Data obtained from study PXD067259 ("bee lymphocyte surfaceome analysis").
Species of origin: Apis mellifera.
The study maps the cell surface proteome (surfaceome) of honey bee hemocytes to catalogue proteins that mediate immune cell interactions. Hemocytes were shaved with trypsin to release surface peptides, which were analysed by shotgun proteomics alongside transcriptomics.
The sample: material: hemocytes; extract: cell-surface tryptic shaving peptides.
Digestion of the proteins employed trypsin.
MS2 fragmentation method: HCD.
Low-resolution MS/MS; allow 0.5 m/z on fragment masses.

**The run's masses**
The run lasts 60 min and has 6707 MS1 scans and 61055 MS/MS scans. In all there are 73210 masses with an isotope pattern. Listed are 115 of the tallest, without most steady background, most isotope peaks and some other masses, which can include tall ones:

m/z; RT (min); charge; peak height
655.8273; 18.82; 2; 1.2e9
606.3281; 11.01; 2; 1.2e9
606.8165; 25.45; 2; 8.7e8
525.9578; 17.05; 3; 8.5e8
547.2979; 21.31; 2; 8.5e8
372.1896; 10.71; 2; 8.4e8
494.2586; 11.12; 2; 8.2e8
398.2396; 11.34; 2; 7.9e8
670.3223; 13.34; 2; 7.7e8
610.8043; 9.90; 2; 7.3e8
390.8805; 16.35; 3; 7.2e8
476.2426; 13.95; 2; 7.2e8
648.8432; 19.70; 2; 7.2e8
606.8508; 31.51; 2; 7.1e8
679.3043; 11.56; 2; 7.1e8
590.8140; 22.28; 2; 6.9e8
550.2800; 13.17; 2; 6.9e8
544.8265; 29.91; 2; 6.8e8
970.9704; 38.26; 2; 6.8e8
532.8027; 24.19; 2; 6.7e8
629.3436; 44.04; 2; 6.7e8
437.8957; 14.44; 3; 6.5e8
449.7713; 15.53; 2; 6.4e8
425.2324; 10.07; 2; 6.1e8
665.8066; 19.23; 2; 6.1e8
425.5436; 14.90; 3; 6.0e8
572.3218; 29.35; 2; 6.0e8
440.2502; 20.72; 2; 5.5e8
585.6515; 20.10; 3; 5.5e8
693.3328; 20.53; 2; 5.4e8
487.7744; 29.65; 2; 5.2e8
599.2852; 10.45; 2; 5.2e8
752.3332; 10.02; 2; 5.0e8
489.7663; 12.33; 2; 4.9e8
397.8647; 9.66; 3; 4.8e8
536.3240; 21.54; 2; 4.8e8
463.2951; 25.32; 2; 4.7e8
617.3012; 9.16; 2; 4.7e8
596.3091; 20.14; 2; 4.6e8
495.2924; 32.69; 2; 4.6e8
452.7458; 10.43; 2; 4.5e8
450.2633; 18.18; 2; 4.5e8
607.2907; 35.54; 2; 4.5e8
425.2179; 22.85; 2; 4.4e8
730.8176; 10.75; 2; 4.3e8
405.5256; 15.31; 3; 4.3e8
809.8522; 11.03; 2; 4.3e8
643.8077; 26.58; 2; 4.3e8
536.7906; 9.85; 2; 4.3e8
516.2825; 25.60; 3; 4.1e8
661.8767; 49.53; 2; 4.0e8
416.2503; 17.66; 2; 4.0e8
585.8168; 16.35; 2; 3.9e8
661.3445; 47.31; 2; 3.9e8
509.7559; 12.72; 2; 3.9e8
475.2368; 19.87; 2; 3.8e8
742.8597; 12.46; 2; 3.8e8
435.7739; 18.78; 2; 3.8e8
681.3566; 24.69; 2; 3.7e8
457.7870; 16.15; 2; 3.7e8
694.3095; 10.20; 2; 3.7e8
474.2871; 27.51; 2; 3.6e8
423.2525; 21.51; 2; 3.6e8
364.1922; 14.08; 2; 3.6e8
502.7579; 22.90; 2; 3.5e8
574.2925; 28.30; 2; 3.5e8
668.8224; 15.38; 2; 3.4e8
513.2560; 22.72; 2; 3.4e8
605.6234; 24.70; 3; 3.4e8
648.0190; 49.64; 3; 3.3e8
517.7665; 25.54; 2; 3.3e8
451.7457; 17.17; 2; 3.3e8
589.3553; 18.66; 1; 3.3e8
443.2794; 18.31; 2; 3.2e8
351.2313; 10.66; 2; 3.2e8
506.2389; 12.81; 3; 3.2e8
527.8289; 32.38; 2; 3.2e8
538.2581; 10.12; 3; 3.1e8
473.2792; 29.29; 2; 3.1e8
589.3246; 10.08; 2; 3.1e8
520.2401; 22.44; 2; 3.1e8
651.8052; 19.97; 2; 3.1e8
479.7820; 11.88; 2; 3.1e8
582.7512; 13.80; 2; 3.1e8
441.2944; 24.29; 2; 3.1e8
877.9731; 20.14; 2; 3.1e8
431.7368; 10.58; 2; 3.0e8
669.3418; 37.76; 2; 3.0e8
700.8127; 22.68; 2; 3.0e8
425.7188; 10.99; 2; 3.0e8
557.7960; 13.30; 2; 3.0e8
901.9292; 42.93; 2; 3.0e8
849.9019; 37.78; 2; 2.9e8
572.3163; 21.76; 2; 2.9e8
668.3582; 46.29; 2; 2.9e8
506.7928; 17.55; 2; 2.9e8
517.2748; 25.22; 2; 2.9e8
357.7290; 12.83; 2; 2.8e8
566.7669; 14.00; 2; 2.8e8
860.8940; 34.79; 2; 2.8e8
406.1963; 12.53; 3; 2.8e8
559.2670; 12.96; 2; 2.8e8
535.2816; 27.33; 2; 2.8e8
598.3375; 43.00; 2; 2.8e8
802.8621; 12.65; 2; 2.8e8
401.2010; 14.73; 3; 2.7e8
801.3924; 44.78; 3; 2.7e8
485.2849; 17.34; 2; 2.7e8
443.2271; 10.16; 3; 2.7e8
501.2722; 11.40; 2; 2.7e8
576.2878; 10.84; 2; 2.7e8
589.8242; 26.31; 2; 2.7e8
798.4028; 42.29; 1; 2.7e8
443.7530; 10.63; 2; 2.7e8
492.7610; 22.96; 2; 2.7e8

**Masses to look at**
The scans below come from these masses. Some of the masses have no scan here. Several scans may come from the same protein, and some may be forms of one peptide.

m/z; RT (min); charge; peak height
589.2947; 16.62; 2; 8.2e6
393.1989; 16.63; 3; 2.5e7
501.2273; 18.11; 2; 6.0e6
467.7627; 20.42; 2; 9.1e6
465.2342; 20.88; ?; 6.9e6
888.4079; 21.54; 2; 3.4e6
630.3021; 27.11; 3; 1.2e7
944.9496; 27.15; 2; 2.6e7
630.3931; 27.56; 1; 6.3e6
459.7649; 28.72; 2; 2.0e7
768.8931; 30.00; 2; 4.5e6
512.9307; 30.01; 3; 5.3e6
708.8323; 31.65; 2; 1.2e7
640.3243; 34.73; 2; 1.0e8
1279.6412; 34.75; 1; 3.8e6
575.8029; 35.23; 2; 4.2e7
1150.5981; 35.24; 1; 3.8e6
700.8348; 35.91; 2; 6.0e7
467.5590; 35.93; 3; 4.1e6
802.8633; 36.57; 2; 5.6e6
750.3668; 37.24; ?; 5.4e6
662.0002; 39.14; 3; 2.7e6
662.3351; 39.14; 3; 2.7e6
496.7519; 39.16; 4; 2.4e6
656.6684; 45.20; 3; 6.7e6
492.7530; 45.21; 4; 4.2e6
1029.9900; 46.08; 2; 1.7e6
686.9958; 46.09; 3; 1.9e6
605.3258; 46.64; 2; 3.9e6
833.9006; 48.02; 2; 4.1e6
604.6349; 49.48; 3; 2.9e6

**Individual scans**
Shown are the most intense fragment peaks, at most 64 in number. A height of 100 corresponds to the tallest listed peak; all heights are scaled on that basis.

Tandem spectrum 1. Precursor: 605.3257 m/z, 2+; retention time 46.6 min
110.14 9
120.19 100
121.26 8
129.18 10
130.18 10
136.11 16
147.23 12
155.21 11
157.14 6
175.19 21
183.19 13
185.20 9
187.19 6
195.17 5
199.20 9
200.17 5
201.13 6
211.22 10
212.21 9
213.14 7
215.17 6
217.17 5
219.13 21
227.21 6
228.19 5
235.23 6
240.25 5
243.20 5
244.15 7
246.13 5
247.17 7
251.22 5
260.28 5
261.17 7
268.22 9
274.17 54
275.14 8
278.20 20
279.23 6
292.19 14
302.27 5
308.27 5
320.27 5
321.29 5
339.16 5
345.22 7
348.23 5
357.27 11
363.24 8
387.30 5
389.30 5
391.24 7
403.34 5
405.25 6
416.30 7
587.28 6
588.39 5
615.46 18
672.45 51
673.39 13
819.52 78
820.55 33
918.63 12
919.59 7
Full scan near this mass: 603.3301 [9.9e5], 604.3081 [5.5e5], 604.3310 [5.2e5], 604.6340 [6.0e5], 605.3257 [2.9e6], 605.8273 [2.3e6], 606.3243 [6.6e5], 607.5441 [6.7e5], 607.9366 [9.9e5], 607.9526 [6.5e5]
Possible peptides:
1. GSFVFGPIVMR | 0.99
Protein: Pentatricopeptide repeat-containing protein 2, mitochondrial (LOC552071, A0A7M7GLW3)
Marked peaks:
| m/z | ion |
|---|---|
| 120.19 | imm(F) |
| 157.14 | y1-H2O+ |
| 175.19 | y1+ |
| 274.17 | b3-H2O+ |
| 292.19 | b3+ |
| 308.27 | y5++ |
| 363.24 | a4+ |
| 387.30 | y3-H2O+ |
| 391.24 | b4+ |
| 405.25 | y3+ |
| 615.46 | y5+ |
| 672.45 | y6+ |
| 673.39 | y6+ 13C |
| 819.52 | y7+ |
| 820.55 | y7+ 13C |
| 918.63 | y8+ |
| 919.59 | y8+ 13C |

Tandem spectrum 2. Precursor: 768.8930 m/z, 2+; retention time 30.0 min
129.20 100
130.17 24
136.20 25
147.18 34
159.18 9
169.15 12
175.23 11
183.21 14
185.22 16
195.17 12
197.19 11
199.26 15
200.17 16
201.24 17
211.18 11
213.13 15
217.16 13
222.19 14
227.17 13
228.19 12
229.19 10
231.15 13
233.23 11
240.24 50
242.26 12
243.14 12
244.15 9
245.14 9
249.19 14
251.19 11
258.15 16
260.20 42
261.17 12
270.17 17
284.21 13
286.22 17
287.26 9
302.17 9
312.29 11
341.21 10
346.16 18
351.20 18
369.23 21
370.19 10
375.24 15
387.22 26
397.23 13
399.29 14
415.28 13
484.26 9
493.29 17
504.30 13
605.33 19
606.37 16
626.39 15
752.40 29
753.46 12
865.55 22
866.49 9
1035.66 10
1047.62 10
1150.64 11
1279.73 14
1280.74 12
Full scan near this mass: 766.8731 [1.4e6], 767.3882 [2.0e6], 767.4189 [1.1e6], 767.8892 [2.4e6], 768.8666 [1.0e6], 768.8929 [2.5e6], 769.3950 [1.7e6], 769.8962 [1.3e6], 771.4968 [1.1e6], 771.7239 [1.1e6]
Possible peptides:
1. EKEDGIIFTEDLK | 0.99
Protein: Pentatricopeptide repeat-containing protein 2, mitochondrial (LOC552071, A0A7M7GLW3)
Marked peaks:
| m/z | ion |
|---|---|
| 129.20 | y1-H2O+ |
| 147.18 | y1+ |
| 240.24 | b2-H2O+ |
| 242.26 | y2-H2O+ |
| 258.15 | b2+ |
| 260.20 | y2+ |
| 369.23 | b3-H2O+ |
| 375.24 | y3+ |
| 387.22 | b3+ |
| 484.26 | b4-H2O+ |
| 504.30 | y4+ |
| 605.33 | y5+ |
| 752.40 | y6+ |
| 753.46 | y6+ 13C |
| 865.55 | y7+ |
| 866.49 | y7+ 13C |
| 1035.66 | y9+ |
| 1150.64 | y10+ |
| 1279.73 | y11+ |
| 1280.74 | y11+ 13C |

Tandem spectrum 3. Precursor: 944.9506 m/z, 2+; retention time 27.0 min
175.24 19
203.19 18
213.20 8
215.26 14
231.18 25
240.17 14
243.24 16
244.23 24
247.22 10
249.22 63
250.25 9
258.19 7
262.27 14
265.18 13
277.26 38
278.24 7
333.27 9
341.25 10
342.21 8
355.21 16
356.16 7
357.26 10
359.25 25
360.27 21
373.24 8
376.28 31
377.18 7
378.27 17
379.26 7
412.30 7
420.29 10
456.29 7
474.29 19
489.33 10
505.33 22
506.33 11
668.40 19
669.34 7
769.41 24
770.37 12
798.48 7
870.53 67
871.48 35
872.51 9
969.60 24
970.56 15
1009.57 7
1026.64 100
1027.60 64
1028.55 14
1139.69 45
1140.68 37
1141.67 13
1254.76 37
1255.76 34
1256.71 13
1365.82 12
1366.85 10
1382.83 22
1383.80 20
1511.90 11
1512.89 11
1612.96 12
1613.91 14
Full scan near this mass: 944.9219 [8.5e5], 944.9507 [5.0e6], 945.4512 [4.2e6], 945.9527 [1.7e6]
Possible peptides:
1. LYTEQDLGVTTYENSR | 0.99
Protein: Pentatricopeptide repeat-containing protein 2, mitochondrial (LOC552071, A0A7M7GLW3)
Marked peaks:
| m/z | ion |
|---|---|
| 175.24 | y1+ |
| 244.23 | y2-H2O+ |
| 249.22 | a2+ |
| 262.27 | y2+ |
| 277.26 | b2+ |
| 359.25 | y3-NH3+ |
| 376.28 | y3+ |
| 377.18 | y3+ 13C |
| 378.27 | b3+ |
| 489.33 | b4-H2O+ |
| 505.33 | y4+ |
| 668.40 | y5+ |
| 669.34 | y5+ 13C |
| 769.41 | y6+ |
| 770.37 | y6+ 13C |
| 870.53 | y7+ |
| 871.48 | y7+ 13C |
| 969.60 | y8+ |
| 970.56 | y8+ 13C |
| 1009.57 | y9-NH3+ |
| 1026.64 | y9+ |
| 1027.60 | y9+ 13C |
| 1139.69 | y10+ |
| 1140.68 | y10+ 13C |
| 1254.76 | y11+ |
| 1255.76 | y11+ 13C |
| 1365.82 | y12-NH3+ |
| 1366.85 | y12-NH3+ 13C |
| 1382.83 | y12+ |
| 1383.80 | y12+ 13C |
| 1511.90 | y13+ |
| 1512.89 | y13+ 13C |
| 1612.96 | y14+ |
| 1613.91 | y14+ 13C |

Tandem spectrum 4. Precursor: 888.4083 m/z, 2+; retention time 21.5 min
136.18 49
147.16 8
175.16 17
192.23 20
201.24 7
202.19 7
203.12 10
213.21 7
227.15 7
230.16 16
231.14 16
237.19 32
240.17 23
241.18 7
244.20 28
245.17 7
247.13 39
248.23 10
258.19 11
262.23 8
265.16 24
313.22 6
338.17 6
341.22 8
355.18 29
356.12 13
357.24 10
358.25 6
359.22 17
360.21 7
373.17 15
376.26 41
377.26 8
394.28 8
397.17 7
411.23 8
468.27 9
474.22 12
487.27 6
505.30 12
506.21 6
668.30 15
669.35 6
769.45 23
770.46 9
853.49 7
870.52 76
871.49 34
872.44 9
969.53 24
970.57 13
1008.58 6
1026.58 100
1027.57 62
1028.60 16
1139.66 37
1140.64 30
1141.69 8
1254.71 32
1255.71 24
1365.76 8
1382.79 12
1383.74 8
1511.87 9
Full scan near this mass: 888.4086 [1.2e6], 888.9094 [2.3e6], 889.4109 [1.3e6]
Compared with scan 3, this peptide measures about 113.08 Da lighter. The peaks in common include that scan's y6+, y7+, y8+, y9+, y10+, y11+, y12+ and y13+. Moved by the same mass: that scan's b3+ to 265.16 (b2+ here).
Possible peptides:
1. YTEQDLGVTTYENSR | 0.99
Protein: Pentatricopeptide repeat-containing protein 2, mitochondrial (LOC552071, A0A7M7GLW3)
Marked peaks:
| m/z | ion |
|---|---|
| 175.16 | y1+ |
| 237.19 | a2+ |
| 244.20 | y2-H2O+ |
| 247.13 | b2-H2O+ |
| 262.23 | y2+ |
| 265.16 | b2+ |
| 359.22 | y3-NH3+ |
| 376.26 | y3+ |
| 377.26 | y3+ 13C |
| 394.28 | b3+ |
| 487.27 | y4-H2O+ |
| 505.30 | y4+ or b4-NH3+ |
| 668.30 | y5+ |
| 669.35 | y5+ 13C |
| 769.45 | y6+ |
| 770.46 | y6+ 13C |
| 853.49 | y7-NH3+ |
| 870.52 | y7+ |
| 871.49 | y7+ 13C |
| 969.53 | y8+ |
| 970.57 | y8+ 13C |
| 1008.58 | y9-H2O+ |
| 1026.58 | y9+ |
| 1027.57 | y9+ 13C |
| 1139.66 | y10+ |
| 1140.64 | y10+ 13C |
| 1254.71 | y11+ |
| 1255.71 | y11+ 13C |
| 1365.76 | y12-NH3+ |
| 1382.79 | y12+ |
| 1383.74 | y12+ 13C |
| 1511.87 | y13+ |

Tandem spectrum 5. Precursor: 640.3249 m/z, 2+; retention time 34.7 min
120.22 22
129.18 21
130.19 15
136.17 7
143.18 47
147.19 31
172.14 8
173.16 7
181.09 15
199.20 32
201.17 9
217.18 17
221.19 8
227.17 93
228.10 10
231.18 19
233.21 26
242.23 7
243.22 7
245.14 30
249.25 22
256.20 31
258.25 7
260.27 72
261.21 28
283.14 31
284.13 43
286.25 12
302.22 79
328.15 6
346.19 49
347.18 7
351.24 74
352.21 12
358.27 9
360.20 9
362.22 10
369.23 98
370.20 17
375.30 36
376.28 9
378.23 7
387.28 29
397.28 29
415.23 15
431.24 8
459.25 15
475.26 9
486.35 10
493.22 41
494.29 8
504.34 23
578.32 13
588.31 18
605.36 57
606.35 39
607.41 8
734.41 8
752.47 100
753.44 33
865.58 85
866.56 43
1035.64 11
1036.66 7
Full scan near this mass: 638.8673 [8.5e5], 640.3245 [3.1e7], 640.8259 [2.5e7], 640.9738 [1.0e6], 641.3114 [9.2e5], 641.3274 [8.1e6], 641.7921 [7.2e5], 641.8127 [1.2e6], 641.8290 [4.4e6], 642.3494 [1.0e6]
Compared with scan 2, this peptide measures about 257.14 Da lighter. Recurring here: scan 2's y1+, y2+, y3+, y4+, y5+, y6+, y7+ and y9+.
Possible peptides:
1. EDGIIFTEDLK | 0.99
Protein: Pentatricopeptide repeat-containing protein 2, mitochondrial (LOC552071, A0A7M7GLW3)
Marked peaks:
| m/z | ion |
|---|---|
| 120.22 | imm(F) |
| 129.18 | y1-H2O+ |
| 147.19 | y1+ |
| 217.18 | a2+ |
| 227.17 | b2-H2O+ |
| 242.23 | y2-H2O+ |
| 245.14 | b2+ |
| 260.27 | y2+ |
| 284.13 | b3-H2O+ |
| 302.22 | b3+ |
| 358.27 | y3-NH3+ |
| 375.30 | y3+ |
| 376.28 | y3+ 13C |
| 387.28 | a4+ |
| 397.28 | b4-H2O+ |
| 415.23 | b4+ |
| 486.35 | y4-H2O+ |
| 504.34 | y4+ |
| 588.31 | y5-NH3+ |
| 605.36 | y5+ |
| 734.41 | y6-H2O+ |
| 752.47 | y6+ |
| 753.44 | y6+ 13C |
| 865.58 | y7+ |
| 866.56 | y7+ 13C |
| 1035.64 | y9+ |
| 1036.66 | y9+ 13C |

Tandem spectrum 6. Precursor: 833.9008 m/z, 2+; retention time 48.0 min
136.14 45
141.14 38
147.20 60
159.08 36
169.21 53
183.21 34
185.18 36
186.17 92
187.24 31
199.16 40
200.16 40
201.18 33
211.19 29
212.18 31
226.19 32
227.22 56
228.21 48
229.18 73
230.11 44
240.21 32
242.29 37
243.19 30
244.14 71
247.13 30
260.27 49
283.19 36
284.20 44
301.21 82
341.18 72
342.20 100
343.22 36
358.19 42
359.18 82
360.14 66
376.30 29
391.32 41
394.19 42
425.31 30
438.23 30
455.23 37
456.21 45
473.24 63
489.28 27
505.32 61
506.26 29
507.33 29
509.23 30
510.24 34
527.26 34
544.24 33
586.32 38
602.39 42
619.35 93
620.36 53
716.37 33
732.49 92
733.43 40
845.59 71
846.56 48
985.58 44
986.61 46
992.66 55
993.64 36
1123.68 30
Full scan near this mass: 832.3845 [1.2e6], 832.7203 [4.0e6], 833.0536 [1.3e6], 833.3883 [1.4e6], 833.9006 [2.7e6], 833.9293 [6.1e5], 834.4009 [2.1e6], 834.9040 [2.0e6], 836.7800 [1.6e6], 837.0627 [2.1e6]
Possible peptides:
1. ANDQDMFLLNNMLK | 0.99
Protein: Pentatricopeptide repeat-containing protein 2, mitochondrial (LOC552071, A0A7M7GLW3)
Marked peaks:
| m/z | ion |
|---|---|
| 147.20 | y1+ |
| 186.17 | b2+ |
| 242.29 | y2-H2O+ |
| 260.27 | y2+ |
| 283.19 | b3-H2O+ |
| 284.20 | b3-NH3+ |
| 301.21 | b3+ |
| 391.32 | y3+ |
| 505.32 | y4+ |
| 527.26 | b5-NH3+ |
| 544.24 | b5+ |
| 619.35 | y5+ |
| 732.49 | y6+ |
| 733.43 | y6+ 13C |
| 845.59 | y7+ |
| 846.56 | y7+ 13C |
| 992.66 | y8+ |
| 993.64 | y8+ 13C |
| 1123.68 | y9+ |

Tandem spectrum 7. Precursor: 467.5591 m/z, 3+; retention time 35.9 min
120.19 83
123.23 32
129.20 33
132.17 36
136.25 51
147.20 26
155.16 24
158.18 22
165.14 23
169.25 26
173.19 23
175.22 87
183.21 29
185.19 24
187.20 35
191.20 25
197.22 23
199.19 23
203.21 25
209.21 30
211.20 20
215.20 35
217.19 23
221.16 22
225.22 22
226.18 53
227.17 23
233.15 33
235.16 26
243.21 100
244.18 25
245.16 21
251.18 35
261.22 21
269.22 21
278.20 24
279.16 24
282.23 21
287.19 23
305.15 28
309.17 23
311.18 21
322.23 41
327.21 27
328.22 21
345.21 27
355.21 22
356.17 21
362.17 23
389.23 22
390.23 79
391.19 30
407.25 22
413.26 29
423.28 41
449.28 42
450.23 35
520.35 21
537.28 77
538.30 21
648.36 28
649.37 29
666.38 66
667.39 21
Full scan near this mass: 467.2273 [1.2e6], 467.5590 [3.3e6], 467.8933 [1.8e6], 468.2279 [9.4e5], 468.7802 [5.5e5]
Possible peptides:
1. NQFMTIENTFR | 0.99
Protein: Pentatricopeptide repeat-containing protein 2, mitochondrial (LOC552071, A0A7M7GLW3)
Marked peaks:
| m/z | ion |
|---|---|
| 120.19 | imm(F) |
| 158.18 | y1-NH3+ |
| 175.22 | y1+ |
| 215.20 | a2+ |
| 243.21 | b2+ |
| 322.23 | y2+ |
| 390.23 | b3+ or y6++ |
| 423.28 | y3+ |
| 537.28 | y4+ |
| 538.30 | y4+ 13C |
| 666.38 | y5+ |
| 667.39 | y5+ 13C |

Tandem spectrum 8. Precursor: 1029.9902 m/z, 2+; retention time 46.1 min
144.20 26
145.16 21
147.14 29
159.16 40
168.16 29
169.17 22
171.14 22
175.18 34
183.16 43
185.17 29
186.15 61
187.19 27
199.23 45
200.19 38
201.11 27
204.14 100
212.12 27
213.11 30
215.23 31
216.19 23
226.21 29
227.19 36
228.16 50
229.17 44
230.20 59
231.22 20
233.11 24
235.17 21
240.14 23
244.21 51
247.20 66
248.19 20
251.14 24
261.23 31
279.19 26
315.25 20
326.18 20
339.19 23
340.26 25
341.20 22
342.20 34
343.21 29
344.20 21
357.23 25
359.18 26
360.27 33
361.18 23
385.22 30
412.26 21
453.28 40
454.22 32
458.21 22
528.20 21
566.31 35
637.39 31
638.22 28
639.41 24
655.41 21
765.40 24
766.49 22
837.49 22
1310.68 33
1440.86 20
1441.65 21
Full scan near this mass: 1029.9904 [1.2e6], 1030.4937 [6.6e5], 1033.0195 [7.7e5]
Possible peptides:
1. AMIHLAQANDQDMFLLNN | 0.90
Protein: Pentatricopeptide repeat-containing protein 2, mitochondrial (LOC552071, A0A7M7GLW3)
Marked peaks:
| m/z | ion |
|---|---|
| 175.18 | a2+ |
| 185.17 | b2-H2O+ |
| 247.20 | y2+ |
| 342.20 | y3-H2O+ |
| 360.27 | y3+ |
| 453.28 | b4+ |
| 566.31 | b5+ |
| 637.39 | b6+ |
| 765.40 | b7+ |

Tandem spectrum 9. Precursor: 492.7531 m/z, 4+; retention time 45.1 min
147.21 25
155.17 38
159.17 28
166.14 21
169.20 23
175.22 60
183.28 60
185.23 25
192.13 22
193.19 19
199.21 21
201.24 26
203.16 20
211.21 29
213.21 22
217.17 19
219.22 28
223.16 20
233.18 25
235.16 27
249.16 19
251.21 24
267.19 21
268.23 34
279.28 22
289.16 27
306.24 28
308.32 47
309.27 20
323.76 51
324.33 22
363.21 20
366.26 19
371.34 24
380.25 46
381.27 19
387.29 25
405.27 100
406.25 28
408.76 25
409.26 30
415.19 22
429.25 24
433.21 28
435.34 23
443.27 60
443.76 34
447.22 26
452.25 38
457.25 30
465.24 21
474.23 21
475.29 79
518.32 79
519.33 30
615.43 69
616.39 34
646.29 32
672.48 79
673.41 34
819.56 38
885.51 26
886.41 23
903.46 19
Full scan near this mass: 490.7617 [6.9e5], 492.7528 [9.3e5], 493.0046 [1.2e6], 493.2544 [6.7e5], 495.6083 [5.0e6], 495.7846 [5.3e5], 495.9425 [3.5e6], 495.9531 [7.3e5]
Against scan 1, the neutral mass is about 758.35 Da heavier. The peaks in common include that scan's y1+, y3+, y5+, y5++, y6+ and y7+.
Possible peptides:
1. HEHNQIGSFVFGPIVMR | 0.99
Protein: Pentatricopeptide repeat-containing protein 2, mitochondrial (LOC552071, A0A7M7GLW3)
Marked peaks:
| m/z | ion |
|---|---|
| 175.22 | y1+ |
| 249.16 | b2-H2O+ |
| 267.19 | b2+ |
| 289.16 | y2-NH3+ |
| 306.24 | y2+ |
| 308.32 | y5++ |
| 323.76 | b5++ |
| 380.25 | b6++ |
| 387.29 | y3-H2O+ |
| 405.27 | y3+ |
| 406.25 | y3+ 13C |
| 408.76 | b7++ |
| 452.25 | b8++ or b12+++ |
| 518.32 | b4+ or y4+ |
| 615.43 | y5+ |
| 616.39 | y5+ 13C |
| 646.29 | b5+ |
| 672.48 | y6+ |
| 673.41 | y6+ 13C |
| 819.56 | y7+ |
| 885.51 | b8-H2O+ |
| 903.46 | b8+ |

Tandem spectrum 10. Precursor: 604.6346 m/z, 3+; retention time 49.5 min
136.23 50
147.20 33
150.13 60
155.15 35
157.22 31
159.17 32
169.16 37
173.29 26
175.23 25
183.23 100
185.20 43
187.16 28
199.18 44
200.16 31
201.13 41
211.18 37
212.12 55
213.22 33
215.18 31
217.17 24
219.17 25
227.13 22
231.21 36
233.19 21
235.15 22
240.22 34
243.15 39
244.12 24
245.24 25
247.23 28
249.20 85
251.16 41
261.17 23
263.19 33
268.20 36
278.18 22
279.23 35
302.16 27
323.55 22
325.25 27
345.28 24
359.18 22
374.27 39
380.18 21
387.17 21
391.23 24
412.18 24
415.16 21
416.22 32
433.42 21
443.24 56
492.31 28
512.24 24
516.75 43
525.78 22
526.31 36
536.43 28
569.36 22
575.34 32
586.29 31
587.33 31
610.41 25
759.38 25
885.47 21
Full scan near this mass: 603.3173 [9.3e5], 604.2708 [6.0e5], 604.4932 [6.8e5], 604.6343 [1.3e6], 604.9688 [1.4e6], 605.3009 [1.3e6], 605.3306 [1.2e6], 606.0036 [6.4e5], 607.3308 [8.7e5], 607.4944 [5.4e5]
Compared with scan 9, the neutral mass is about 156.10 Da lighter. Recurring here: that scan's b6++. Shifted by that mass: scan 9's y2+ to 150.13 (y1+ here), y3+ to 249.20 (y2+ here).
Possible peptides:
1. HEHNQIGSFVFGPIVM | 0.80
2. anything else | 0.20
Protein: Pentatricopeptide repeat-containing protein 2, mitochondrial (LOC552071, A0A7M7GLW3), if the peptide is right
Marked peaks:
| m/z | ion |
|---|---|
| 150.13 | y1+ |
| 231.21 | y2-H2O+ |
| 249.20 | y2+ |
| 302.16 | b8+++ |
| 380.18 | b6++ |
| 525.78 | b9++ |
| 575.34 | b10++ |
| 759.38 | b6+ |
| 885.47 | b8-H2O+ |

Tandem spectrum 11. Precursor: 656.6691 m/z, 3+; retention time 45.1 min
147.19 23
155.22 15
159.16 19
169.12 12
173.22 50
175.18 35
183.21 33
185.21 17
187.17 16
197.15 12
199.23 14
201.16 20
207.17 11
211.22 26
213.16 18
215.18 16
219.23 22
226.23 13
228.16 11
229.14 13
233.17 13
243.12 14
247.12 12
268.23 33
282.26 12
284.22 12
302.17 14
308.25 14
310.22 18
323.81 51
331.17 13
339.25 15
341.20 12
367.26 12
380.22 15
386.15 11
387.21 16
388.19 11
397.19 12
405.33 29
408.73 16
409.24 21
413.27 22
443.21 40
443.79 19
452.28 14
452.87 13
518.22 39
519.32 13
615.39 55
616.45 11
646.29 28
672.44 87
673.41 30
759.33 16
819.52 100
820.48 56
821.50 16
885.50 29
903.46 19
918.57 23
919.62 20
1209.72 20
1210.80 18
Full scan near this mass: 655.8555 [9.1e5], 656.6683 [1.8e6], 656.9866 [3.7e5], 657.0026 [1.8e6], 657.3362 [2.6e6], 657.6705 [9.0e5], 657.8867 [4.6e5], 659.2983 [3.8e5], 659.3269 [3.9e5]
The same neutral mass as scan 9, in a different charge state and at about the same time. The peaks in common include scan 9's b7++, b8+, y1+, y3+, y5+, y5++, y6+ and y7+.
Possible peptides:
1. HEHNQIGSFVFGPIVMR | 0.99
Protein: Pentatricopeptide repeat-containing protein 2, mitochondrial (LOC552071, A0A7M7GLW3)
Marked peaks:
| m/z | ion |
|---|---|
| 175.18 | y1+ |
| 302.17 | b8+++ |
| 308.25 | y5++ |
| 323.81 | b5++ |
| 380.22 | b6++ |
| 386.15 | b3-H2O+ |
| 387.21 | y3-H2O+ or b3-NH3+ |
| 405.33 | y3+ |
| 408.73 | b7++ |
| 443.21 | b8-H2O++ |
| 452.28 | b8++ |
| 518.22 | b4+ |
| 519.32 | b4+ 13C |
| 615.39 | y5+ |
| 616.45 | y5+ 13C |
| 646.29 | b5+ |
| 672.44 | y6+ |
| 673.41 | y6+ 13C |
| 759.33 | b6+ |
| 819.52 | y7+ |
| 820.48 | y7+ 13C |
| 903.46 | b8+ |
| 918.57 | y8+ |
| 1209.72 | y11+ |
| 1210.80 | y11+ 13C |

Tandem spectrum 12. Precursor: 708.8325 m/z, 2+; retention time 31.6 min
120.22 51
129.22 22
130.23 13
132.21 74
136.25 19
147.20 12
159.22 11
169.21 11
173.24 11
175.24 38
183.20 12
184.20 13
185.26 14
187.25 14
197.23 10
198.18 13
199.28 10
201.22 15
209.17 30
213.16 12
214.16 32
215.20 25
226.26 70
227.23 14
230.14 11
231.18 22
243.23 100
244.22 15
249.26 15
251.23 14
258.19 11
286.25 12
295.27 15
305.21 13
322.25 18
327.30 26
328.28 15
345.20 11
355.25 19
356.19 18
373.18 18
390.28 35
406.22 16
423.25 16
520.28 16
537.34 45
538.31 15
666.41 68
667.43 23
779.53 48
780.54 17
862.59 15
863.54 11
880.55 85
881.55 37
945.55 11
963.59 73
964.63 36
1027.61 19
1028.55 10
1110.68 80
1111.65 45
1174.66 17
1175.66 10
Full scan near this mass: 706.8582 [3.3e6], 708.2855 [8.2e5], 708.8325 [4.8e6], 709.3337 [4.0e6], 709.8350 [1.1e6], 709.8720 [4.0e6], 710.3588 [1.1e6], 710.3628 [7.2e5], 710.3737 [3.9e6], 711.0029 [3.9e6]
Against scan 7, this peptide measures about 15.99 Da heavier. Shared peaks include that scan's b2+, y1+, y2+, y3+ and y5+.
Possible peptides:
1. NQFM[Oxidation]TIENTFR | 0.99
Protein: Pentatricopeptide repeat-containing protein 2, mitochondrial (LOC552071, A0A7M7GLW3)
Marked peaks:
| m/z | ion |
|---|---|
| 120.22 | imm(F) |
| 175.24 | y1+ |
| 226.26 | b2-NH3+ |
| 243.23 | b2+ |
| 322.25 | y2+ |
| 373.18 | b3-NH3+ |
| 390.28 | b3+ |
| 423.25 | y3+ |
| 520.28 | b4-NH3+ |
| 537.34 | y4+ or b4+ |
| 666.41 | y5+ |
| 667.43 | y5+ 13C |
| 779.53 | y6+ |
| 780.54 | y6+ 13C |
| 880.55 | y7+ |
| 881.55 | y7+ 13C |
| 1027.61 | y8+ |
| 1028.55 | y8+ 13C |
| 1174.66 | y9+ |
| 1175.66 | y9+ 13C |

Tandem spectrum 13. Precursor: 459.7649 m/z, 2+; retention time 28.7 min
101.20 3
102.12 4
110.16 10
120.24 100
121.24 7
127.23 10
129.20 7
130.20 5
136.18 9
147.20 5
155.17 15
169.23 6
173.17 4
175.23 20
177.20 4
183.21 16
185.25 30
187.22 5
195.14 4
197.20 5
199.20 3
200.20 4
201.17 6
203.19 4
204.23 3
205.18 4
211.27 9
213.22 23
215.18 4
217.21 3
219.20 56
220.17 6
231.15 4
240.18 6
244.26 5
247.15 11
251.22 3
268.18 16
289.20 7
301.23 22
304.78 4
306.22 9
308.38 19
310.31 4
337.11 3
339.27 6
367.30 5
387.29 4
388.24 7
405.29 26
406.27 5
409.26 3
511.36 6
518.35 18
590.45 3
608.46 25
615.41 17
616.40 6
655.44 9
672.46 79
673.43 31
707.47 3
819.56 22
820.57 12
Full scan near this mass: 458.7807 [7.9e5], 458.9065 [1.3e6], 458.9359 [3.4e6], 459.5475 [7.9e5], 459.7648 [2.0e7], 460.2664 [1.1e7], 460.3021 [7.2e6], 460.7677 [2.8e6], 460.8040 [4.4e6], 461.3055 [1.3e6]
Compared with scan 1, the neutral mass is about 291.12 Da lighter. Recurring here: scan 1's y1+, y3+, y5+, y5++, y6+ and y7+.
Possible peptides:
1. VFGPIVMR | 0.99
Protein: Pentatricopeptide repeat-containing protein 2, mitochondrial (LOC552071, A0A7M7GLW3)
Marked peaks:
| m/z | ion |
|---|---|
| 120.24 | imm(F) |
| 175.23 | y1+ |
| 219.20 | a2+ |
| 247.15 | b2+ |
| 289.20 | y2-NH3+ |
| 306.22 | y2+ |
| 308.38 | y5++ |
| 387.29 | y3-H2O+ |
| 388.24 | y3-NH3+ |
| 405.29 | y3+ |
| 406.27 | y3+ 13C |
| 518.35 | y4+ |
| 615.41 | y5+ |
| 616.40 | y5+ 13C |
| 655.44 | y6-NH3+ |
| 672.46 | y6+ |
| 673.43 | y6+ 13C |
| 819.56 | y7+ |
| 820.57 | y7+ 13C |

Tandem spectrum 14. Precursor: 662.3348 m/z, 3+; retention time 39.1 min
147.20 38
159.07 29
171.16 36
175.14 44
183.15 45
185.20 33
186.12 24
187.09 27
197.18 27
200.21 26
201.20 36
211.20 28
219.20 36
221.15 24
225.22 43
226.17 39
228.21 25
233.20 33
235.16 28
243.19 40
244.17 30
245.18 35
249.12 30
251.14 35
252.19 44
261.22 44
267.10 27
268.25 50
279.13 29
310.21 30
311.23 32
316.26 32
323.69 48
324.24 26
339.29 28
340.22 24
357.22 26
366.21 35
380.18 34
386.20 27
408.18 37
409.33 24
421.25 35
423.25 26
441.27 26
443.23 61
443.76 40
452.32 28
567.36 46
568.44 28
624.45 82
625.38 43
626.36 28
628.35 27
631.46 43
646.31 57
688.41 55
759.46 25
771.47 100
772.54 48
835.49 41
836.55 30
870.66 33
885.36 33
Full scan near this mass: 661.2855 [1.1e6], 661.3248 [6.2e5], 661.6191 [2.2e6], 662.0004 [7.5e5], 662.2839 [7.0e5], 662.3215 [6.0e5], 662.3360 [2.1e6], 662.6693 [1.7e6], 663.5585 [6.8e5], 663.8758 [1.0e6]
Possible peptides:
1. HEHNQIGSFVFGPIVM[Oxidation]R via the M+1 peak | 0.99
Protein: Pentatricopeptide repeat-containing protein 2, mitochondrial (LOC552071, A0A7M7GLW3)
Marked peaks:
| m/z | ion |
|---|---|
| 175.14 | y1+ |
| 211.20 | y3++ |
| 249.12 | b2-H2O+ |
| 267.10 | b2+ |
| 323.69 | b5++ |
| 380.18 | b6++ |
| 386.20 | b3-H2O+ |
| 421.25 | y3+ |
| 452.32 | b8++ |
| 628.35 | b5-H2O+ |
| 631.46 | y5+ |
| 646.31 | b5+ |
| 688.41 | y6+ |
| 759.46 | b6+ |
| 835.49 | y7+ |

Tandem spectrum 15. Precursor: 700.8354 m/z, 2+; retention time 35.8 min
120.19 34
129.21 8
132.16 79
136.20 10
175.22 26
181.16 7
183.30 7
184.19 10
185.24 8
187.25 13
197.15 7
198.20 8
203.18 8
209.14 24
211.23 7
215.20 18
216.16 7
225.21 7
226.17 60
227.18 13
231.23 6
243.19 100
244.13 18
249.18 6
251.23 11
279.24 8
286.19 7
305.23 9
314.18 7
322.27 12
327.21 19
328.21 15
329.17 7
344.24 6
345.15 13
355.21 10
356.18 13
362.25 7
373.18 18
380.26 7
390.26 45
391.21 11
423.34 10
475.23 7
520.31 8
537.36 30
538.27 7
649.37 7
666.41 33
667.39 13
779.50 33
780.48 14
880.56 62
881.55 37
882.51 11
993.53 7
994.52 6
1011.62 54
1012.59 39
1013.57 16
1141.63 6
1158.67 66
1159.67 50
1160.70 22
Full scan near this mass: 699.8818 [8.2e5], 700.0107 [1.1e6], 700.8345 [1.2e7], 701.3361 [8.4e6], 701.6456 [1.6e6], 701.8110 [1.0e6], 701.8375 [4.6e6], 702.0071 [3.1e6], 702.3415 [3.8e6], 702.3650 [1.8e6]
Same neutral mass as scan 7, at another charge and at about the same time. Shared peaks include scan 7's b2+, y1+, y2+, y3+, y4+ and y5+.
Possible peptides:
1. NQFMTIENTFR | 0.99
Protein: Pentatricopeptide repeat-containing protein 2, mitochondrial (LOC552071, A0A7M7GLW3)
Marked peaks:
| m/z | ion |
|---|---|
| 120.19 | imm(F) |
| 175.22 | y1+ |
| 215.20 | a2+ |
| 225.21 | b2-H2O+ |
| 226.17 | b2-NH3+ |
| 243.19 | b2+ |
| 305.23 | y2-NH3+ |
| 322.27 | y2+ |
| 362.25 | a3+ |
| 373.18 | b3-NH3+ |
| 390.26 | b3+ |
| 391.21 | b3+ 13C |
| 423.34 | y3+ |
| 520.31 | y4-NH3+ |
| 537.36 | y4+ |
| 538.27 | y4+ 13C |
| 649.37 | y5-NH3+ |
| 666.41 | y5+ |
| 667.39 | y5+ 13C |
| 779.50 | y6+ |
| 780.48 | y6+ 13C |
| 880.56 | y7+ |
| 881.55 | y7+ 13C |
| 993.53 | y8-H2O+ |
| 1011.62 | y8+ |
| 1012.59 | y8+ 13C |
| 1141.63 | y9-NH3+ |
| 1158.67 | y9+ |
| 1159.67 | y9+ 13C |

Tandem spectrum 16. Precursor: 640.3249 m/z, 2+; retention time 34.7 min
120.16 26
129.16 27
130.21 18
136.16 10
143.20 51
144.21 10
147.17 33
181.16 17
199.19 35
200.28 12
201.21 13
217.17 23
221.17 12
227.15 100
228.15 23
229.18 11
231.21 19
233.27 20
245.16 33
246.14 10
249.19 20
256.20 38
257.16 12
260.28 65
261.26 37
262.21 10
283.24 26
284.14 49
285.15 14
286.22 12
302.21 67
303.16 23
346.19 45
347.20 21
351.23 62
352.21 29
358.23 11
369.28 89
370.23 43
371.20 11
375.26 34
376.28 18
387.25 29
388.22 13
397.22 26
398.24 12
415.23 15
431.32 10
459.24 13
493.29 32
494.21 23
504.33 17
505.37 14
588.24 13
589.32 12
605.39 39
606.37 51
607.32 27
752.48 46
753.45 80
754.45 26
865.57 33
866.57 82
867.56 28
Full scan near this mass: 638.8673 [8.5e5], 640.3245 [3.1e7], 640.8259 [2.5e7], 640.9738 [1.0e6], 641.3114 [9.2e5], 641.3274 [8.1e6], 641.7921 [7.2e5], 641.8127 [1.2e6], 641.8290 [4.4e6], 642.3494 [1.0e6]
The same precursor as scan 5 and at about the same time. The peaks in common include that scan's b4+, y1+, y2+, y3+, y4+, y5+, y6+ and y7+.
Possible peptides:
1. EDGIIFTEDLK | 0.99
Protein: Pentatricopeptide repeat-containing protein 2, mitochondrial (LOC552071, A0A7M7GLW3)
Marked peaks:
| m/z | ion |
|---|---|
| 120.16 | imm(F) |
| 129.16 | y1-H2O+ |
| 147.17 | y1+ |
| 217.17 | a2+ |
| 227.15 | b2-H2O+ |
| 245.16 | b2+ |
| 260.28 | y2+ |
| 284.14 | b3-H2O+ |
| 302.21 | b3+ |
| 358.23 | y3-NH3+ |
| 375.26 | y3+ |
| 387.25 | a4+ |
| 397.22 | b4-H2O+ |
| 415.23 | b4+ |
| 504.33 | y4+ |
| 605.39 | y5+ |
| 752.48 | y6+ |
| 865.57 | y7+ |

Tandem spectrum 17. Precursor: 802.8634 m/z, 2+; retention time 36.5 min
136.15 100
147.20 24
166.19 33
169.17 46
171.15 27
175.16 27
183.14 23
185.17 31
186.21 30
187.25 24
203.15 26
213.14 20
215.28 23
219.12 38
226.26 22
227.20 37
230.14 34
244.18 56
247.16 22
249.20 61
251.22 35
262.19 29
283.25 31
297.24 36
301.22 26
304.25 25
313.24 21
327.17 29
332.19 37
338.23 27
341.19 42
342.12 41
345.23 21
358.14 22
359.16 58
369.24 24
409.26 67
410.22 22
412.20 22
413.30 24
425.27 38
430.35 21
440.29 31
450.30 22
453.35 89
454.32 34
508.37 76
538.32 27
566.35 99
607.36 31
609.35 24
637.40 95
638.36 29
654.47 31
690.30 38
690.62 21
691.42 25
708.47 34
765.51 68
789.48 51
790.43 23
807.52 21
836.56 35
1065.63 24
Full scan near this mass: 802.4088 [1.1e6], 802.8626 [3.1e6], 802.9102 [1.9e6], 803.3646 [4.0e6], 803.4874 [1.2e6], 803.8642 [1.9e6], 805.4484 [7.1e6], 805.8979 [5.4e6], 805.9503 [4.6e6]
Against scan 8, this peptide measures about 454.25 Da lighter. The peaks in common include that scan's b4+, b5+, b6+ and b7+.
Possible peptides:
1. AMIHLAQANDQDMF | 0.99
Protein: Pentatricopeptide repeat-containing protein 2, mitochondrial (LOC552071, A0A7M7GLW3)
Marked peaks:
| m/z | ion |
|---|---|
| 166.19 | y1+ |
| 175.16 | a2+ |
| 185.17 | b2-H2O+ |
| 203.15 | b2+ |
| 297.24 | y2+ |
| 412.20 | y3+ |
| 453.35 | b4+ |
| 454.32 | b4+ 13C |
| 538.32 | a5+ |
| 566.35 | b5+ |
| 609.35 | a6+ |
| 637.40 | b6+ |
| 638.36 | b6+ 13C |
| 765.51 | b7+ |
| 836.56 | b8+ |
| 1065.63 | b10+ |

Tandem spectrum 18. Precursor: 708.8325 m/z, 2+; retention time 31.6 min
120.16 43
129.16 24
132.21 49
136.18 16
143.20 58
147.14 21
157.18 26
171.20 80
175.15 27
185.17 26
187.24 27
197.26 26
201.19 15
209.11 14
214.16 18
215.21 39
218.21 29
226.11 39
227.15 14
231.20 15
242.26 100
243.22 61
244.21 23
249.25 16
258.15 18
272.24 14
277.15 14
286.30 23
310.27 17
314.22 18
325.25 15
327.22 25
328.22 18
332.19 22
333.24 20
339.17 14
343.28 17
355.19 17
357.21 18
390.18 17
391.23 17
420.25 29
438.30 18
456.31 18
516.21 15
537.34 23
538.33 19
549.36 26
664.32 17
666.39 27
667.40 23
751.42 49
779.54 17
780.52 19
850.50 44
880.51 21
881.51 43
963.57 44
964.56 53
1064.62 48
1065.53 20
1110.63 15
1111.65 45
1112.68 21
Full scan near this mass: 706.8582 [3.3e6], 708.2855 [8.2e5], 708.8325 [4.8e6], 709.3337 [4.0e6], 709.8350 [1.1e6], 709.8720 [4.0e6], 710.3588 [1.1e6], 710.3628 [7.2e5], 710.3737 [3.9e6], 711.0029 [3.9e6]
Same precursor as scan 12 and at about the same time. Shared peaks include scan 12's b3+, y1+, y5+ and y6+.
Possible peptides:
1. NQFM[Oxidation]TIENTFR | 0.99
Protein: Pentatricopeptide repeat-containing protein 2, mitochondrial (LOC552071, A0A7M7GLW3)
Marked peaks:
| m/z | ion |
|---|---|
| 120.16 | imm(F) |
| 157.18 | y1-H2O+ |
| 175.15 | y1+ |
| 215.21 | a2+ |
| 226.11 | b2-NH3+ |
| 390.18 | b3+ |
| 537.34 | y4+ or b4+ |
| 666.39 | y5+ |
| 751.42 | b6+ |
| 779.54 | y6+ |
| 880.51 | y7+ or b7+ |

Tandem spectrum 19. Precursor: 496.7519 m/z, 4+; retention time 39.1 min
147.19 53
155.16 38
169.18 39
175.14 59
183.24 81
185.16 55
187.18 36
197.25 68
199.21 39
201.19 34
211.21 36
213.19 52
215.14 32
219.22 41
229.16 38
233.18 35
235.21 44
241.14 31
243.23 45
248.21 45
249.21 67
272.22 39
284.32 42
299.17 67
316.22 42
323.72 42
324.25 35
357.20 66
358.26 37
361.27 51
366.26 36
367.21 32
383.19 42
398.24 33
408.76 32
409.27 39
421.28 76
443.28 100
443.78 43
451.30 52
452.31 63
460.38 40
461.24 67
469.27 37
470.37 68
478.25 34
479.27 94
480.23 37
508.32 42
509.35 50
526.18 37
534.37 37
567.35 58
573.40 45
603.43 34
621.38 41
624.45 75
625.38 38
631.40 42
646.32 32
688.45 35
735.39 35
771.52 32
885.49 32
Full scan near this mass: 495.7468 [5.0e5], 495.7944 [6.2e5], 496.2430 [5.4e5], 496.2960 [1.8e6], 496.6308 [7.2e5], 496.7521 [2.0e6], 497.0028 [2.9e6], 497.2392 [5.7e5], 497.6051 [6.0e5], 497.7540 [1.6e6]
Relative to scan 11, the neutral mass is about 15.99 Da heavier. Shared peaks include that scan's b5+, b8++ and y1+. Shifted by that mass: scan 11's y3+ to 421.28, y5+ to 631.40, y6+ to 688.45.
Possible peptides:
1. HEHNQIGSFVFGPIVM[Oxidation]R | 0.99
Protein: Pentatricopeptide repeat-containing protein 2, mitochondrial (LOC552071, A0A7M7GLW3)
Marked peaks:
| m/z | ion |
|---|---|
| 175.14 | y1+ |
| 421.28 | y3+ |
| 452.31 | b8++ |
| 534.37 | y4+ |
| 631.40 | y5+ |
| 646.32 | b5+ |
| 688.45 | y6+ |

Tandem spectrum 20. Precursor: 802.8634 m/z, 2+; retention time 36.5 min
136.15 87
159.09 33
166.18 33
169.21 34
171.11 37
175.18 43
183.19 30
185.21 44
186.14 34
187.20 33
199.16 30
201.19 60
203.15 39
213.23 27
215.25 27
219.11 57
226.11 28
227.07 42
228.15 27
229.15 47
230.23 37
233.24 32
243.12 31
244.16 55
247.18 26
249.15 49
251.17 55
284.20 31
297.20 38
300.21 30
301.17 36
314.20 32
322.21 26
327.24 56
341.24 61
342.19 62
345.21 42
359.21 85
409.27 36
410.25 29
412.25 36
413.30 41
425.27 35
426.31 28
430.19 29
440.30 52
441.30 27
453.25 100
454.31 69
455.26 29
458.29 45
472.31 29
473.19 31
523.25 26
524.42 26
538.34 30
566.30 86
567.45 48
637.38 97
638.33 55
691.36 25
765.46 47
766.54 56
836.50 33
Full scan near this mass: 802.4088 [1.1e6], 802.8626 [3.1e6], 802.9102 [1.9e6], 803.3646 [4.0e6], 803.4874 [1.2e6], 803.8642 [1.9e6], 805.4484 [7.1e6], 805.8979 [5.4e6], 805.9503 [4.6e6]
Same precursor as scan 17 and at about the same time. The peaks in common include that scan's b4+, b5+, b6+, b7+, b8+, y1+, y2+ and y3+.
Possible peptides:
1. AMIHLAQANDQDMF | 0.99
Protein: Pentatricopeptide repeat-containing protein 2, mitochondrial (LOC552071, A0A7M7GLW3)
Marked peaks:
| m/z | ion |
|---|---|
| 166.18 | y1+ |
| 175.18 | a2+ |
| 203.15 | b2+ |
| 297.20 | y2+ |
| 412.25 | y3+ |
| 453.25 | b4+ |
| 523.25 | y4-NH3+ |
| 566.30 | b5+ |
| 637.38 | b6+ |
| 765.46 | b7+ |
| 836.50 | b8+ |

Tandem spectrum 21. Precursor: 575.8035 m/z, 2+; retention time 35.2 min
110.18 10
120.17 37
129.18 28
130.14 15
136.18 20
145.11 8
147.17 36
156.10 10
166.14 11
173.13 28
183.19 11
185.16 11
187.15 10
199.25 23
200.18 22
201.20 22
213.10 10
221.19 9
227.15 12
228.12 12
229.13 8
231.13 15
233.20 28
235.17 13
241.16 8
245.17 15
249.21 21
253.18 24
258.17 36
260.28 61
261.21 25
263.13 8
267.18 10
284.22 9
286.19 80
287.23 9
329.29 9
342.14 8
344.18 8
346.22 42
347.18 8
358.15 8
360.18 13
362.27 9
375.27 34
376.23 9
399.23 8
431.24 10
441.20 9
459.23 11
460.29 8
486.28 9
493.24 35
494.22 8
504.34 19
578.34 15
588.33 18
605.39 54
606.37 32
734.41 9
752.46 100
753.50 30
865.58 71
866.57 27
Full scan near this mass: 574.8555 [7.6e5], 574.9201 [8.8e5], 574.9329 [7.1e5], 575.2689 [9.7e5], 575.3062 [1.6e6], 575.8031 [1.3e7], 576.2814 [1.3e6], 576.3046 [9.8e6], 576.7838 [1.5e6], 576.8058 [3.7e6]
Relative to scan 5, this peptide measures about 129.04 Da lighter. The peaks in common include scan 5's y1+, y2+, y3+, y4+, y5+, y6+ and y7+. Moved by the same mass: scan 5's b3+ to 173.13 (b2+ here), b4+ to 286.19 (b3+ here).
Possible peptides:
1. DGIIFTEDLK | 0.99
Protein: Pentatricopeptide repeat-containing protein 2, mitochondrial (LOC552071, A0A7M7GLW3)
Marked peaks:
| m/z | ion |
|---|---|
| 120.17 | imm(F) |
| 129.18 | y1-H2O+ |
| 145.11 | a2+ |
| 147.17 | y1+ |
| 173.13 | b2+ |
| 258.17 | a3+ |
| 260.28 | y2+ |
| 286.19 | b3+ |
| 375.27 | y3+ |
| 376.23 | y3+ 13C |
| 399.23 | b4+ |
| 486.28 | y4-H2O+ |
| 504.34 | y4+ |
| 588.33 | y5-NH3+ |
| 605.39 | y5+ |
| 734.41 | y6-H2O+ |
| 752.46 | y6+ |
| 753.50 | y6+ 13C |
| 865.58 | y7+ |
| 866.57 | y7+ 13C |

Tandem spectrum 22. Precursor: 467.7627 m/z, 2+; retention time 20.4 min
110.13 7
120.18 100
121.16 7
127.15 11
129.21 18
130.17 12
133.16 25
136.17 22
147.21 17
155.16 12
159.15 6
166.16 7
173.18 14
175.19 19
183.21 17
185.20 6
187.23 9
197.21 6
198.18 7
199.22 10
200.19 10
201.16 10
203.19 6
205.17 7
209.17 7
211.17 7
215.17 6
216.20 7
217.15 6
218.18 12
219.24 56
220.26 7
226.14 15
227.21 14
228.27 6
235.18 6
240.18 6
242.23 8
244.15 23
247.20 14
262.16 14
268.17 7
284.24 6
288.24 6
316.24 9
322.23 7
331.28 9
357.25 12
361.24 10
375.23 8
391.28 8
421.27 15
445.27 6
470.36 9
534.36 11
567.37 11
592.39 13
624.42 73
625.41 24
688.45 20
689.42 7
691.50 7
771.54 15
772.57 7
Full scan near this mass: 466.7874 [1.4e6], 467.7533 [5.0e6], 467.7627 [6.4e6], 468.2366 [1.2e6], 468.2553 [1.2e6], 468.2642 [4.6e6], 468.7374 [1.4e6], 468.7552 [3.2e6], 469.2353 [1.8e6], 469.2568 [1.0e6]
Against scan 13, the neutral mass is about 16.00 Da heavier. Shared peaks include that scan's b2+ and y1+. Moved by the same mass, divided by the ion's charge: scan 13's y2+ to 322.23, y3+ to 421.27, y4+ to 534.36, y5++ to 316.24, y6+ to 688.45.
Possible peptides:
1. VFGPIVM[Oxidation]R | 0.90
Protein: Pentatricopeptide repeat-containing protein 2, mitochondrial (LOC552071, A0A7M7GLW3)
Marked peaks:
| m/z | ion |
|---|---|
| 120.18 | imm(F) |
| 175.19 | y1+ |
| 219.24 | a2+ |
| 247.20 | b2+ |
| 316.24 | y5++ |
| 322.23 | y2+ |
| 421.27 | y3+ |
| 534.36 | y4+ |
| 688.45 | y6+ |
| 689.42 | y6+ 13C |

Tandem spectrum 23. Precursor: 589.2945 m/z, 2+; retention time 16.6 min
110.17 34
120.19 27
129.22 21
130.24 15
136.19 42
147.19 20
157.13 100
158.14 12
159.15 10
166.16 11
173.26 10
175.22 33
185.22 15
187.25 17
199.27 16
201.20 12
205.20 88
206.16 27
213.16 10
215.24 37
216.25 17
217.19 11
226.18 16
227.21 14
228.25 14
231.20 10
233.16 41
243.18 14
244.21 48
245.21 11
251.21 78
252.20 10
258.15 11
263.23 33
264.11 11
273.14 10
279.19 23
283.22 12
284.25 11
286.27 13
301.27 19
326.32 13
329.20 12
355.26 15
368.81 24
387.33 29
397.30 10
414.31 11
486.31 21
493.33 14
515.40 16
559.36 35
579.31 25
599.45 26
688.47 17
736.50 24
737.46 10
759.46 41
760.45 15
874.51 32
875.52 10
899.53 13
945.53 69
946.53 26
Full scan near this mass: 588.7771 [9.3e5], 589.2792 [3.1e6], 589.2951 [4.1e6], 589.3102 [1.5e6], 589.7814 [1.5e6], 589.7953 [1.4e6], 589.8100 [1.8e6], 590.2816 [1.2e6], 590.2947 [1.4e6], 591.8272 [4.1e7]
Possible peptides:
1. MFYHLNQPK | 0.99
Protein: Pentatricopeptide repeat-containing protein 2, mitochondrial (LOC552071, A0A7M7GLW3)
Marked peaks:
| m/z | ion |
|---|---|
| 110.17 | imm(H) |
| 120.19 | imm(F) |
| 129.22 | y1-H2O+ |
| 136.19 | imm(Y) |
| 147.19 | y1+ |
| 226.18 | y2-H2O+ |
| 244.21 | y2+ |
| 251.21 | a2+ |
| 279.19 | b2+ |
| 355.26 | y3-NH3+ |
| 368.81 | y6++ |
| 414.31 | a3+ |
| 486.31 | y4+ |
| 579.31 | b4+ |
| 599.45 | y5+ |
| 736.50 | y6+ |
| 737.46 | y6+ 13C |
| 899.53 | y7+ |

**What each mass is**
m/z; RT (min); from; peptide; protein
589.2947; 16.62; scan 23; MFYHLNQPK; Pentatricopeptide repeat-containing protein 2, mitochondrial (A0A7M7GLW3)
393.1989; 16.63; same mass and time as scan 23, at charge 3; MFYHLNQPK; Pentatricopeptide repeat-containing protein 2, mitochondrial (A0A7M7GLW3)
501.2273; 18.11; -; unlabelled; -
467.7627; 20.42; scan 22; VFGPIVM[Oxidation]R; Pentatricopeptide repeat-containing protein 2, mitochondrial (A0A7M7GLW3)
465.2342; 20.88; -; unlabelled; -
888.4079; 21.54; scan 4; YTEQDLGVTTYENSR; Pentatricopeptide repeat-containing protein 2, mitochondrial (A0A7M7GLW3)
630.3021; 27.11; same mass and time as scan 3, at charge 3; LYTEQDLGVTTYENSR; Pentatricopeptide repeat-containing protein 2, mitochondrial (A0A7M7GLW3)
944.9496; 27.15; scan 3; LYTEQDLGVTTYENSR; Pentatricopeptide repeat-containing protein 2, mitochondrial (A0A7M7GLW3)
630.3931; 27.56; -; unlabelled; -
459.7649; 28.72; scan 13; VFGPIVMR; Pentatricopeptide repeat-containing protein 2, mitochondrial (A0A7M7GLW3)
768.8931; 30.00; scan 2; EKEDGIIFTEDLK; Pentatricopeptide repeat-containing protein 2, mitochondrial (A0A7M7GLW3)
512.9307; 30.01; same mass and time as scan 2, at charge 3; EKEDGIIFTEDLK; Pentatricopeptide repeat-containing protein 2, mitochondrial (A0A7M7GLW3)
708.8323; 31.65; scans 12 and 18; NQFM[Oxidation]TIENTFR; Pentatricopeptide repeat-containing protein 2, mitochondrial (A0A7M7GLW3)
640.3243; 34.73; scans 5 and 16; EDGIIFTEDLK; Pentatricopeptide repeat-containing protein 2, mitochondrial (A0A7M7GLW3)
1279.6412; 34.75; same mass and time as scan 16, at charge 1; EDGIIFTEDLK; Pentatricopeptide repeat-containing protein 2, mitochondrial (A0A7M7GLW3)
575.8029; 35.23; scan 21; DGIIFTEDLK; Pentatricopeptide repeat-containing protein 2, mitochondrial (A0A7M7GLW3)
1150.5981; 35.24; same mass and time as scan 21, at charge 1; DGIIFTEDLK; Pentatricopeptide repeat-containing protein 2, mitochondrial (A0A7M7GLW3)
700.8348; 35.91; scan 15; NQFMTIENTFR; Pentatricopeptide repeat-containing protein 2, mitochondrial (A0A7M7GLW3)
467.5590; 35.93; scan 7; NQFMTIENTFR; Pentatricopeptide repeat-containing protein 2, mitochondrial (A0A7M7GLW3)
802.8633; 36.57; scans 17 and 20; AMIHLAQANDQDMF; Pentatricopeptide repeat-containing protein 2, mitochondrial (A0A7M7GLW3)
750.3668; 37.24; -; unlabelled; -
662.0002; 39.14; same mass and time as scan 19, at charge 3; HEHNQIGSFVFGPIVM[Oxidation]R; Pentatricopeptide repeat-containing protein 2, mitochondrial (A0A7M7GLW3)
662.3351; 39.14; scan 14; HEHNQIGSFVFGPIVM[Oxidation]R via the M+1 peak; Pentatricopeptide repeat-containing protein 2, mitochondrial (A0A7M7GLW3)
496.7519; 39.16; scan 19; HEHNQIGSFVFGPIVM[Oxidation]R; Pentatricopeptide repeat-containing protein 2, mitochondrial (A0A7M7GLW3)
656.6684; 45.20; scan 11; HEHNQIGSFVFGPIVMR; Pentatricopeptide repeat-containing protein 2, mitochondrial (A0A7M7GLW3)
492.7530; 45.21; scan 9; HEHNQIGSFVFGPIVMR; Pentatricopeptide repeat-containing protein 2, mitochondrial (A0A7M7GLW3)
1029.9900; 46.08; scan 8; AMIHLAQANDQDMFLLNN; Pentatricopeptide repeat-containing protein 2, mitochondrial (A0A7M7GLW3)
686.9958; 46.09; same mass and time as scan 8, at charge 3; AMIHLAQANDQDMFLLNN; Pentatricopeptide repeat-containing protein 2, mitochondrial (A0A7M7GLW3)
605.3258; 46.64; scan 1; GSFVFGPIVMR; Pentatricopeptide repeat-containing protein 2, mitochondrial (A0A7M7GLW3)
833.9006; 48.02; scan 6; ANDQDMFLLNNMLK; Pentatricopeptide repeat-containing protein 2, mitochondrial (A0A7M7GLW3)
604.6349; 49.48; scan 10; HEHNQIGSFVFGPIVM (uncertain); Pentatricopeptide repeat-containing protein 2, mitochondrial (A0A7M7GLW3), if the peptide is right

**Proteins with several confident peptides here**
- Scans 1, 2, 3, 4, 5, 6, 7, 8, 9, 11, 12, 13, 14, 15, 16, 17, 18, 19, 20, 21, 22 and 23: 13 peptides of Pentatricopeptide repeat-containing protein 2, mitochondrial (LOC552071, A0A7M7GLW3). These scans cover residues 33-48, 53-63, 71-104 and 110-135 of its 376 residues. Scan 10 may belong here too.